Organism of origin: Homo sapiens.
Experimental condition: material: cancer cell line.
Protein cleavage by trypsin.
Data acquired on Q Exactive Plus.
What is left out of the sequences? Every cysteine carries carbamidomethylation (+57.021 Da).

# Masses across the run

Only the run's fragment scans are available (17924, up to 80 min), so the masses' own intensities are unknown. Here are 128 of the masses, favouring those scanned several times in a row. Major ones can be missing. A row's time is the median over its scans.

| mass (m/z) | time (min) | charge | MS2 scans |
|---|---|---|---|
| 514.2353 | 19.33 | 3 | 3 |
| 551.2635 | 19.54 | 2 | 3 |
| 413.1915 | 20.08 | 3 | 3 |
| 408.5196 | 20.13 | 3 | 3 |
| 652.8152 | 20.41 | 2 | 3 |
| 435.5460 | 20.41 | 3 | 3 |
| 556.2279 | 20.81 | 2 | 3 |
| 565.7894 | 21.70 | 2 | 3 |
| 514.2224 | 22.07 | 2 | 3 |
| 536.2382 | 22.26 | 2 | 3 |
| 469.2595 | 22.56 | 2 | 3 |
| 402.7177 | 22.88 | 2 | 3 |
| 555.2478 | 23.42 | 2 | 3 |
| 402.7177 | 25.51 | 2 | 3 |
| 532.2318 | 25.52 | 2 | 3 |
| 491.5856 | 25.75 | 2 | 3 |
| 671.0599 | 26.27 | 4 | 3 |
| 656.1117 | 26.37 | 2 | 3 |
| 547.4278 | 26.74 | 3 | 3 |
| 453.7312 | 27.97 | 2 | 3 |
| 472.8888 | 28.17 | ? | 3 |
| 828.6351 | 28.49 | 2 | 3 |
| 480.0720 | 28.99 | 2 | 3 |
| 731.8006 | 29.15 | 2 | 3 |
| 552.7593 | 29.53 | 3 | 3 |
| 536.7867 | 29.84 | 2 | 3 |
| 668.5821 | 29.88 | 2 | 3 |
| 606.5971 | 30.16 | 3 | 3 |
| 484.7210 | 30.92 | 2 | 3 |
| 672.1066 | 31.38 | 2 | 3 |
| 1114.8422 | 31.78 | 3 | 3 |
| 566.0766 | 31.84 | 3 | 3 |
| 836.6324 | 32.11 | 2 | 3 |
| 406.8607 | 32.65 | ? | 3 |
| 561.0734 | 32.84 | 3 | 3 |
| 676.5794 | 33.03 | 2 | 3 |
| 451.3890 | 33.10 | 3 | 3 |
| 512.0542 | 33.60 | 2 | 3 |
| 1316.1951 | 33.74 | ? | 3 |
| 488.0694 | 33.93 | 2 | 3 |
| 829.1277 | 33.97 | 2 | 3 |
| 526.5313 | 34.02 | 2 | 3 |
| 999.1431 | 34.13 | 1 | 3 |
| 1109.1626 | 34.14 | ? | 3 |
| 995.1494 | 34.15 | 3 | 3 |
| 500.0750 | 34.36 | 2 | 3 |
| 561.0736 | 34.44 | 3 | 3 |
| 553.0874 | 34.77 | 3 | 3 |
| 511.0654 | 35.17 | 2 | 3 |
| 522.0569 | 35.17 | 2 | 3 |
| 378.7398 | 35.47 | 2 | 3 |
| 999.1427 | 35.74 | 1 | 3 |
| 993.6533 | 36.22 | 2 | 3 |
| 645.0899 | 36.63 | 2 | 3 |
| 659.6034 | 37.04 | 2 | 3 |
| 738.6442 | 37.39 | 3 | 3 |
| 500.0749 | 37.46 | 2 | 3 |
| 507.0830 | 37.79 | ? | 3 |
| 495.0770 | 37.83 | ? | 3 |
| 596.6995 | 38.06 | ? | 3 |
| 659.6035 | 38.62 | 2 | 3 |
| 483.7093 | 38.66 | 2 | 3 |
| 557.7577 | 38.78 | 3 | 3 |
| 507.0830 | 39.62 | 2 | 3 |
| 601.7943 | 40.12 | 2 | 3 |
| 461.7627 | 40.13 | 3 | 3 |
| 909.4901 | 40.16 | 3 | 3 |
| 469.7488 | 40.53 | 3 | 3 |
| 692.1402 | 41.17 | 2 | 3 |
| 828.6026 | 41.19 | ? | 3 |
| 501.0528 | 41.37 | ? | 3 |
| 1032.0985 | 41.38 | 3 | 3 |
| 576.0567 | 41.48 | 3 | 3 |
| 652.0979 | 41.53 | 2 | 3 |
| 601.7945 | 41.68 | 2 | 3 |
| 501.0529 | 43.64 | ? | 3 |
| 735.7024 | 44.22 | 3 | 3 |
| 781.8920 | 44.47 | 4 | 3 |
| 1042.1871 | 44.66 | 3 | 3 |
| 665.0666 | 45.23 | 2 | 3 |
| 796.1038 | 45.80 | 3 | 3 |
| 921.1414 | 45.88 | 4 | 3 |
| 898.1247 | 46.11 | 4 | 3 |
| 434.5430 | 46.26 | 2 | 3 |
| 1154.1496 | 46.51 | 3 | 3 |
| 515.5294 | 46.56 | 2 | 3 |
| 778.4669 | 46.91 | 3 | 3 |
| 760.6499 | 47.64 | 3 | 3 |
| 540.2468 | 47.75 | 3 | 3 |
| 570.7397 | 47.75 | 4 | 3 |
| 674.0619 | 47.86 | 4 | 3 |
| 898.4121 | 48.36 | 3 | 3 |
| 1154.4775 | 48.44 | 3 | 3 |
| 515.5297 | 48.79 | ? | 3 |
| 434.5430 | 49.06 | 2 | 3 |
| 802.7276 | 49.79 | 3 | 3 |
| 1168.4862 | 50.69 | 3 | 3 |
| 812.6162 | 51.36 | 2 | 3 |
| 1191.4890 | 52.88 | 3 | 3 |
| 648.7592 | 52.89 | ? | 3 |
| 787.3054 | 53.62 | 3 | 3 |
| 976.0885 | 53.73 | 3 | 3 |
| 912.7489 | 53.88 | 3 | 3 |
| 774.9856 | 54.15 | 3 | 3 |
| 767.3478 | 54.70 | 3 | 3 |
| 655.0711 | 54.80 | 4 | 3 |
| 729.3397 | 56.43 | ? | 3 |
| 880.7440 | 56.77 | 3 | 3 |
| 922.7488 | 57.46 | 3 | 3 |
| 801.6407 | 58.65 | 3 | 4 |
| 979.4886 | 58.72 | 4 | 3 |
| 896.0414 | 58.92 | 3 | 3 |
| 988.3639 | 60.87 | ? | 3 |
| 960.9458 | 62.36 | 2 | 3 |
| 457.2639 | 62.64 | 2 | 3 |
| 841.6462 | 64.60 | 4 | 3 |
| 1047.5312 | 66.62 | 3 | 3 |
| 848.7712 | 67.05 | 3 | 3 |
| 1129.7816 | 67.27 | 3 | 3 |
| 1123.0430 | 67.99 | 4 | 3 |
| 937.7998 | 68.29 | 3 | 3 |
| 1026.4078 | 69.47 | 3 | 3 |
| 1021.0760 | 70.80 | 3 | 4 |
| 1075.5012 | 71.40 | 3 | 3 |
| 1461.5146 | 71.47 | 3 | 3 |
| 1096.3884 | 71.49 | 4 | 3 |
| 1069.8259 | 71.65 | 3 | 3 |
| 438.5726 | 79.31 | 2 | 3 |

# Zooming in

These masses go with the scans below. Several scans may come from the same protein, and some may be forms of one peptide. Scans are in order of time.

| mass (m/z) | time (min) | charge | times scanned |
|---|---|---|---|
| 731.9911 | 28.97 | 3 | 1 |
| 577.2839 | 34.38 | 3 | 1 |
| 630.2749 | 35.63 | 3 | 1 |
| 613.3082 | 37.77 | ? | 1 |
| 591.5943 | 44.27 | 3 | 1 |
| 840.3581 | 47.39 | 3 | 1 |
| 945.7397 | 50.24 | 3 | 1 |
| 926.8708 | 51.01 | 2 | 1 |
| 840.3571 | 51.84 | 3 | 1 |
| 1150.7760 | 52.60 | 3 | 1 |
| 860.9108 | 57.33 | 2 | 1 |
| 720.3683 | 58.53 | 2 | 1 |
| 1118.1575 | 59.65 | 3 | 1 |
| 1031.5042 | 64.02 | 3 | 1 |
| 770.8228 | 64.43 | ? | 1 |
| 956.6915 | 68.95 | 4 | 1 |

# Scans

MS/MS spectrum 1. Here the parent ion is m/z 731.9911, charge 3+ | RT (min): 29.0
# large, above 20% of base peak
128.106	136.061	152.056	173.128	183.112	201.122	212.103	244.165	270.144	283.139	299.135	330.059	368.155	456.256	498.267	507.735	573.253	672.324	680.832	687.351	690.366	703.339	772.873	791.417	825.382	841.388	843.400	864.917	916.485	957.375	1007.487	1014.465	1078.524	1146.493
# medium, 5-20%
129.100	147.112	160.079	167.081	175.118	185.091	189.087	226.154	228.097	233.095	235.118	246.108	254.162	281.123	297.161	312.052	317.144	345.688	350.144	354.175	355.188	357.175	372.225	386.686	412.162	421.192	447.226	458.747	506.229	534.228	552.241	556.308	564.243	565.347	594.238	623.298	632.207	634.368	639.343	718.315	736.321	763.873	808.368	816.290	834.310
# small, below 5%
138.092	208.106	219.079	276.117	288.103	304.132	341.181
Fragment annotation:
456.26,y4
297.16,y5²⁺ +H
690.37,y6 +P
345.69,y6²⁺
791.42,y7 +T
1007.49,y9 +SE
1078.52,y10 +A
680.83,y13²⁺ +PGQ
772.87,y15²⁺ +PS
864.92,y17²⁺ +PS
212.10,b2 +PN
299.14,b3 +S
185.09,y2-H2O
623.30,y12-H2O²⁺
672.32,y13-NH3²⁺
763.87,y15-H2O²⁺
281.12,b3-H2O
368.16,b4-H3PO4
552.24,b6-H3PO4
632.21,b6-H2O
736.32,b8-H3PO4
816.29,b8-H2O
283.14,int. PGQ
354.18,int. PGQA
Peptide call: PNSS(ph)PSPSPGQASETPHPRPS
Confidence in the match: 0.95
Source protein: Sulfotransferase 2B1 (SULT2B1, O00204)

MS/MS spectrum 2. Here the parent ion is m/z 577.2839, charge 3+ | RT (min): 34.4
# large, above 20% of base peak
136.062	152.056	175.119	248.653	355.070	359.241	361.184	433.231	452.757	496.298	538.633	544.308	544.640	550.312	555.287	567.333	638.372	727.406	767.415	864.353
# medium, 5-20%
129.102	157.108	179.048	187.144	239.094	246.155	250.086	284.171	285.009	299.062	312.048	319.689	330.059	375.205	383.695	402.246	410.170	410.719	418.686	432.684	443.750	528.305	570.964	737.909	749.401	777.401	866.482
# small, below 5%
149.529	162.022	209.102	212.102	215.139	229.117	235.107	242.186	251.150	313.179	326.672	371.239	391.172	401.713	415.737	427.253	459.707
Fragment annotation:
175.12,y1 +R
246.16,y2 +A
359.24,y3 +L
496.30,y4 +H
248.65,y4²⁺
567.33,y5 +A
284.17,y5²⁺
638.37,y6 +A
319.69,y6²⁺
767.42,y7 +E
866.48,y8 +V
215.14,b2 +TL
371.24,b3 +R
864.35,b7
432.68,b7²⁺
157.11,y1-H2O
550.31,y5-NH3
749.40,y7-H2O
375.21,y7-H2O²⁺
555.29,b5-H3PO4
326.67,b6-H3PO4²⁺
383.70,b7-H3PO4²⁺
433.23,b8-H3PO4²⁺
187.14,a2
209.10,int. AH
212.10,int. PN
229.12,int. VE
251.15,int. HL
Peptide call: TLRDS(ph)PNVEAAHLAR
Confidence in the match: 0.99
Source protein: Zinc finger transcription factor Trps1 (TRPS1, Q9UHF7)

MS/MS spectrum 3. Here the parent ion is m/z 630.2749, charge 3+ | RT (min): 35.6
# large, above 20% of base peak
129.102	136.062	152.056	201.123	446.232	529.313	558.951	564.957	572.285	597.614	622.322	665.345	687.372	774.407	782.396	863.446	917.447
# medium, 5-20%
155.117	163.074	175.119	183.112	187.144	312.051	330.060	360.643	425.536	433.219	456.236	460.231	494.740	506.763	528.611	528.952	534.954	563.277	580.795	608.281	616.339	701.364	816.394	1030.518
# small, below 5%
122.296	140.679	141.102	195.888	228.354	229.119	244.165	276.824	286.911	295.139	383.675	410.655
Fragment annotation:
175.12,y1 +R
529.31,y5
616.34,y6 +S
687.37,y7 +A
774.41,y8 +S
456.24,y9²⁺ +H
597.61,prec-H3PO4³⁺
Peptide call: T(ph)LSRCS(ph)LHSASPASVR
Confidence in the match: 0.45
Other candidates: T(ph)LS(ph)RCSLHSASPASVR (0.25); TLS(ph)RCS(ph)LHSASPASVR (0.20)
The doubt is over which residue is modified.
Source protein: NHS-like protein 3 (NHSL3, Q9P206)

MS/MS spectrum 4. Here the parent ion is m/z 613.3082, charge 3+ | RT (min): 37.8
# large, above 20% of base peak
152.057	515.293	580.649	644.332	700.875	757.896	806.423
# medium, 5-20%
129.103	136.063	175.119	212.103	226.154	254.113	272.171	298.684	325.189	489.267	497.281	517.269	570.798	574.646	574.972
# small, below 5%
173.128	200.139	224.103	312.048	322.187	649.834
Fragment annotation:
175.12,y1 +R
272.17,y2 +P
298.68,y5²⁺ +PAR
226.15,b2 +KP
489.27,y10-H3PO4²⁺
570.80,y11-H3PO4²⁺
644.33,y12-H3PO4²⁺
700.88,y13-H3PO4²⁺
757.90,y14-H3PO4²⁺
806.42,y15-H3PO4²⁺
322.19,b3-H2O
580.65,prec-H3PO4³⁺
212.10,int. PN
325.19,int. PNI
Peptide call: KPNIFYSGPAS(ph)PARPR
Confidence in the match: 0.80
Other candidates: KPNIFYS(ph)GPASPARPR (0.15)
The doubt is over which residue is modified.
Source protein: ATPase family AAA domain-containing protein 2 (ATAD2, Q6PL18)

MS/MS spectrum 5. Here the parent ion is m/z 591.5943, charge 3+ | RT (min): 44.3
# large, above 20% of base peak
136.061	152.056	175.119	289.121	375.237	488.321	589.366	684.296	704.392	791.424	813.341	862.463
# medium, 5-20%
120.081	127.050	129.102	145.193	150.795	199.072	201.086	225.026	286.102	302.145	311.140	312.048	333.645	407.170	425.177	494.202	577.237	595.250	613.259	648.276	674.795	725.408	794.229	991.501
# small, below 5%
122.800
Fragment annotation:
175.12,y1 +R
375.24,y3 +SI
488.32,y4 +L
589.37,y5 +T
704.39,y6 +D
791.42,y7 +S
862.46,y8 +A
991.50,y9 +E
225.03,b2 +GS(ph)
127.05,b2-H3PO4
425.18,b6-H3PO4
613.26,b8-H3PO4
684.30,b9-H3PO4
813.34,b10-H3PO4
201.09,int. AE
Peptide call: GS(ph)PSGGSTAEASDTLSIR
Confidence in the match: 0.85
Other candidates: GSPS(ph)GGSTAEASDTLSIR (0.05); GSPSGGS(ph)TAEASDTLSIR (0.05)
The doubt is over which residue is modified.
Source protein: NHS-like protein 3 (NHSL3, Q9P206)

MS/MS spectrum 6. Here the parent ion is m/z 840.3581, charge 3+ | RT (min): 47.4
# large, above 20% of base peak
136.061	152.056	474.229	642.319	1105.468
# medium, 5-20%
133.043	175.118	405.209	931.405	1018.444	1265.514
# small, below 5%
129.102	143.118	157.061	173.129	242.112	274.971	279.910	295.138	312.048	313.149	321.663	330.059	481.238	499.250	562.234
Fragment annotation:
175.12,y1 +R
474.23,y4 +PSD
642.32,y6 +PA
321.66,y6²⁺
931.41,y9 +SSD
1018.44,y10 +S
1105.47,y11 +S
1265.51,y12 +C
242.11,b3 +SPG
313.15,b4 +A
499.25,b6 +SV
295.14,b4-H2O
481.24,b6-H2O
133.04,imm. C(cam)
Peptide call: SPGASVSSS(ph)LTSLCSSSSDPAPSDR
Confidence in the match: 0.20
Other candidates: SPGASVSS(ph)SLTSLCSSSSDPAPSDR (0.20); SPGASVS(ph)SSLTSLCSSSSDPAPSDR (0.15); SPGASVSSSLT(ph)SLCSSSSDPAPSDR (0.15)
The doubt is over which residue is modified.
Source protein: NHS-like protein 3 (NHSL3, Q9P206), if the peptide is right

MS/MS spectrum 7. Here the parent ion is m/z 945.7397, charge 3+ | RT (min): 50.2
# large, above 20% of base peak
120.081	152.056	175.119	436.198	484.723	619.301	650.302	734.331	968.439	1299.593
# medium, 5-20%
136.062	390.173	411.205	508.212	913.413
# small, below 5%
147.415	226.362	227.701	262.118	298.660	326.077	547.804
Fragment annotation:
175.12,y1 +R
619.30,y5
734.33,y6 +D
436.20,y7²⁺ +H
968.44,y8 +P
484.72,y8²⁺
1299.59,y11 +PSF
650.30,y11²⁺
390.17,b4
262.12,int. FN
120.08,imm. F
Peptide call: AGFNYES(ph)PSKGGNFPSFPHDEVTDR
Confidence in the match: 0.65
Other candidates: AGFNYESPS(ph)KGGNFPSFPHDEVTDR (0.20)
The doubt is over which residue is modified.
Source protein: Zinc finger transcription factor Trps1 (TRPS1, Q9UHF7)

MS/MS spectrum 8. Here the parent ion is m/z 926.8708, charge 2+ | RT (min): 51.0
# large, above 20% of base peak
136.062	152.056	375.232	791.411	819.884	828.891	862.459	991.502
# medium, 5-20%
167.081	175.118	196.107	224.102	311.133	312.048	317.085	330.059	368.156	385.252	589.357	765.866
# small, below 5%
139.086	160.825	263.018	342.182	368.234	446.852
Compared with scan 5, the neutral mass is about 79.97 Da heavier. The peaks in common include that scan's y1, y3, y5, y8 and y9.
Fragment annotation:
175.12,y1 +R
375.23,y3 +SI
589.36,y5 +TL
862.46,y8 +ASD
991.50,y9 +E
765.87,y16-H3PO4²⁺
224.10,b3-H3PO4
311.13,b4-H3PO4
368.16,b5-H3PO4
Peptide call: GS(ph)PSGGS(ph)TAEASDTLSIR
Confidence in the match: 0.60
Other candidates: GS(ph)PSGGST(ph)AEASDTLSIR (0.25); GSPS(ph)GGS(ph)TAEASDTLSIR (0.05)
The doubt is over which residue is modified.
Source protein: NHS-like protein 3 (NHSL3, Q9P206)

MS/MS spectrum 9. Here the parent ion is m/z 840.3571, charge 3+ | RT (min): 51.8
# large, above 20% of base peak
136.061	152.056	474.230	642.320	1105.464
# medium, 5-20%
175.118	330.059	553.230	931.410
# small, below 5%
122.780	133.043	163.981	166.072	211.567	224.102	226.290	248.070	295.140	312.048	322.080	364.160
Fragment annotation:
175.12,y1 +R
474.23,y4 +PSD
642.32,y6 +PA
931.41,y9 +SSD
322.08,b3 +S(ph)PG
224.10,b3-H3PO4
295.14,b4-H3PO4
248.07,int. CS
133.04,imm. C(cam)
Peptide call: S(ph)PGASVSSSLTSLCSSSSDPAPSDR
Confidence in the match: 0.80
Source protein: NHS-like protein 3 (NHSL3, Q9P206), if the peptide is right

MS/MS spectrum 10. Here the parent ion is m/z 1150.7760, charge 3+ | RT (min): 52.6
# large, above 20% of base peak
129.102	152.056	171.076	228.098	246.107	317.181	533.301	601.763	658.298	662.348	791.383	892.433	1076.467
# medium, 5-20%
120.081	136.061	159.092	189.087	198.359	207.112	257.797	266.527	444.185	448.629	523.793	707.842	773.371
Fragment annotation:
533.30,y5
662.35,y6 +E
791.38,y7 +E
892.43,y8 +T
189.09,b2 +ST
246.11,b3 +G
129.10,y1-H2O
773.37,y7-H2O
1076.47,y10-H3PO4
171.08,b2-H2O
228.10,b3-H2O
120.08,imm. F
159.09,imm. W
Peptide call: STGVSFWTQDS(ph)DENEQEQQS(ph)DTEEGSNKK
Confidence in the match: 0.20
Other candidates: STGVS(ph)FWTQDSDENEQEQQS(ph)DTEEGSNKK (0.20); STGVS(ph)FWTQDS(ph)DENEQEQQSDTEEGSNKK (0.15); STGVSFWT(ph)QDSDENEQEQQS(ph)DTEEGSNKK (0.10)
The doubt is over which residue is modified.
Source protein: Protein phosphatase 1 regulatory subunit 12A (PPP1R12A, O14974), if the peptide is right

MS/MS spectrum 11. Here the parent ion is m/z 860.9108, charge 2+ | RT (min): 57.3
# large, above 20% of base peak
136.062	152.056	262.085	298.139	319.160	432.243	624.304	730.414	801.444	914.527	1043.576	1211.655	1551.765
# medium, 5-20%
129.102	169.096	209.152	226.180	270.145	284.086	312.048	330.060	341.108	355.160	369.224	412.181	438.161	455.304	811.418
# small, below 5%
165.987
Fragment annotation:
319.16,y3 +GDK
432.24,y4 +I
730.41,y7 +GLQ
801.44,y8 +A
914.53,y9 +I
1043.58,y10 +E
1211.66,y12 +PA
129.10,y1-H2O
169.10,b2-H3PO4
298.14,b3-H3PO4
355.16,b4-H3PO4
412.18,b5-H3PO4
Peptide call: VS(ph)EGGPAEIAGLQIGDK
Confidence in the match: 0.99
Source protein: Tax1-binding protein 3 (TAX1BP3, O14907)

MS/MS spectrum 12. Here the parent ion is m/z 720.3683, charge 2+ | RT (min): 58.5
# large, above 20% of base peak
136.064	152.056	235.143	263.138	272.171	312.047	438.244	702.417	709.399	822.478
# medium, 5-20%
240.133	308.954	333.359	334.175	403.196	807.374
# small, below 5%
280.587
Fragment annotation:
272.17,y2 +PR
807.37,y7
263.14,b2 +YV
334.18,b3 +A
438.24,y4-H3PO4
709.40,y7-H3PO4
822.48,y8-H3PO4
403.20,b4-H2O
235.14,a2
Peptide call: YVASVLGLTPS(ph)PR
Confidence in the match: 0.95
Source protein: RANBP2-like and GRIP domain-containing protein 5/6 (RGPD5, Q99666) (or a close relative)

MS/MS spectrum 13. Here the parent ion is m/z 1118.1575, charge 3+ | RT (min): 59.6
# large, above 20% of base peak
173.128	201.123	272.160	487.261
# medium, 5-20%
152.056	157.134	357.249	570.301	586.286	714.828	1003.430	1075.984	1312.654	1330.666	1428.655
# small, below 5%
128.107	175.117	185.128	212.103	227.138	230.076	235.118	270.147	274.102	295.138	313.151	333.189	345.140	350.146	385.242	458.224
Fragment annotation:
175.12,y1 +R
333.19,y3 +GT
487.26,y5 +PG
1003.43,y9
1428.66,y14
714.83,y14²⁺
201.12,b2 +TV
272.16,b3 +A
385.24,b4 +I
570.30,y6-H3PO4
1330.67,y14-H3PO4
173.13,a2
357.25,a4
157.13,int. AI-CO
185.13,int. AI
212.10,int. PGG
235.12,int. PH
313.15,int. TPGG
350.15,int. PHD
Peptide call: TVAIS(ph)DAAQLPHDYCTTPGGTLFSTT(ph)PGGTR
Confidence in the match: 0.45
Other candidates: TVAISDAAQLPHDY(ph)CTTPGGTLFSTT(ph)PGGTR (0.20); TVAISDAAQLPHDYCTT(ph)PGGTLFSTT(ph)PGGTR (0.15)
The doubt is over which residue is modified.
Source protein: Eukaryotic translation initiation factor 4E-binding protein 2 (EIF4EBP2, Q13542), if the peptide is right

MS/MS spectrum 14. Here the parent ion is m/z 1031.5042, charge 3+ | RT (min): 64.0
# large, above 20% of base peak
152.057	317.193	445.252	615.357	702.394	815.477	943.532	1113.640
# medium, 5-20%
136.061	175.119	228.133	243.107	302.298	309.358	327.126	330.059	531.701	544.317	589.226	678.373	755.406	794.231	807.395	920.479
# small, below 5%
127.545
Fragment annotation:
175.12,y1 +R
317.19,y3 +AA
445.25,y4 +Q
544.32,y5 +V
615.36,y6 +A
702.39,y7 +S
815.48,y8 +L
943.53,y9 +Q
1113.64,y11 +GI
678.37,y13²⁺ +NQ
228.13,b2 +VQ
243.11,int. QN
Peptide call: VQNTS(ph)LEAIVQNASSDNQGIQLSAVQAAR
Confidence in the match: 0.40
Other candidates: VQNT(ph)SLEAIVQNASSDNQGIQLSAVQAAR (0.25); VQNTSLEAIVQNAS(ph)SDNQGIQLSAVQAAR (0.10); VQNTSLEAIVQNASS(ph)DNQGIQLSAVQAAR (0.10)
The doubt is over which residue is modified.
Source protein: Importin subunit alpha-3 (KPNA4, O00629)

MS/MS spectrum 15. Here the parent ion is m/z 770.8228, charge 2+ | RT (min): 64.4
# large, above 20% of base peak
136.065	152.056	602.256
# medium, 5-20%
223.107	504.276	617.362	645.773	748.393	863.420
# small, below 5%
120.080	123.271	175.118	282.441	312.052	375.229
Fragment annotation:
175.12,y1 +R
375.23,y3 +SI
504.28,y4 +E
617.36,y5 +L
748.39,y6 +M
863.42,y7 +D
602.26,y9²⁺ +PY(ph)
645.77,y10²⁺ +S
223.11,a2
Peptide call: SYSPY(ph)DMLESIR
Confidence in the match: 0.65
Other candidates: SYS(ph)PYDMLESIR (0.35)
The doubt is over which residue is modified.
Source protein: Annexin A2 (ANXA2, P07355) (or a close relative)

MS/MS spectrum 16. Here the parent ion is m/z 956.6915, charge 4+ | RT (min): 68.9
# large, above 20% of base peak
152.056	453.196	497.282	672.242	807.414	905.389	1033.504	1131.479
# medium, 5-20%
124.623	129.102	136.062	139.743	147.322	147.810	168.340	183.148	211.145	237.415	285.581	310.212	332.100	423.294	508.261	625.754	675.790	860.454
Fragment annotation:
497.28,y4
905.39,y8
453.20,y8²⁺
1131.48,y10 +PE
672.24,b6
807.41,y8-H3PO4
1033.50,y10-H3PO4
675.79,b13-H2O²⁺
183.15,int. IP-CO
211.15,int. IP
310.21,int. PIV
332.10,int. NGC
423.29,int. IPIV
Peptide call: EHASSCPPSITNSMVDIPIVLINGCPEPGSS(ph)PPQR
Confidence in the match: 0.50
Other candidates: EHASSCPPSITNSMVDIPIVLINGCPEPGS(ph)SPPQR (0.10)
The doubt is over which residue is modified.
Source protein: Tensin-4 (TNS4, Q8IZW8), if the peptide is right

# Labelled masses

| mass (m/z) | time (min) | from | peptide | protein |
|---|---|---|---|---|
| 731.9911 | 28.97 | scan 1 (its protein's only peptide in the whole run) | PNSS(ph)PSPSPGQASETPHPRPS | SULT2B1 (rests on one peptide) |
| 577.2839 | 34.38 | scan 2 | TLRDS(ph)PNVEAAHLAR | TRPS1 |
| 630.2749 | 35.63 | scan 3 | T(ph)LSRCS(ph)LHSASPASVR (site uncertain) | NHSL3 |
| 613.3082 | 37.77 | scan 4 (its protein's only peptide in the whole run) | KPNIFYSGPAS(ph)PARPR (site uncertain) | ATAD2 (rests on one peptide) |
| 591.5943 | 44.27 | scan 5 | GS(ph)PSGGSTAEASDTLSIR (site uncertain) | NHSL3 |
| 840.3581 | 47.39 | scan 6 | SPGASVSSS(ph)LTSLCSSSSDPAPSDR (only a guess) | NHSL3, if the peptide is right |
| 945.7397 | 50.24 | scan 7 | AGFNYES(ph)PSKGGNFPSFPHDEVTDR (site uncertain) | TRPS1 |
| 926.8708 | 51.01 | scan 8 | GS(ph)PSGGS(ph)TAEASDTLSIR (site uncertain) | NHSL3 |
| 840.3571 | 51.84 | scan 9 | S(ph)PGASVSSSLTSLCSSSSDPAPSDR (uncertain) | NHSL3, if the peptide is right |
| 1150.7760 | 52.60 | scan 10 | STGVSFWTQDS(ph)DENEQEQQS(ph)DTEEGSNKK (only a guess) | PPP1R12A, if the peptide is right |
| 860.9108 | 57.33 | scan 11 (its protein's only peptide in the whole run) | VS(ph)EGGPAEIAGLQIGDK | TAX1BP3 (rests on one peptide) |
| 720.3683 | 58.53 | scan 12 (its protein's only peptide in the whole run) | YVASVLGLTPS(ph)PR | RGPD5 (or a close relative) (rests on one peptide) |
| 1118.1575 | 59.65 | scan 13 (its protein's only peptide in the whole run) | TVAIS(ph)DAAQLPHDYCTTPGGTLFSTT(ph)PGGTR (only a guess) | EIF4EBP2, if the peptide is right (rests on one peptide) |
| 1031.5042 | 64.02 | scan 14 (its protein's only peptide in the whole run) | VQNTS(ph)LEAIVQNASSDNQGIQLSAVQAAR (site uncertain) | KPNA4 (rests on one peptide) |
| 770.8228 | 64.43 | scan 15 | SYSPY(ph)DMLESIR (site uncertain) | ANXA2 (or a close relative) |
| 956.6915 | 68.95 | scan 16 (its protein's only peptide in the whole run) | EHASSCPPSITNSMVDIPIVLINGCPEPGSS(ph)PPQR (only a guess) | TNS4, if the peptide is right (rests on one peptide) |

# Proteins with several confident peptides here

- Scans 2 and 7: 2 peptides of Zinc finger transcription factor Trps1 (TRPS1, Q9UHF7). These scans cover residues 84-108 and 826-840 of its 1281 residues.
- Scans 3, 5 and 8: 2 peptides of NHS-like protein 3 (NHSL3, Q9P206). These scans cover residues 317-332 and 403-420 of its 1035 residues. Scans 6 and 9 may belong here too.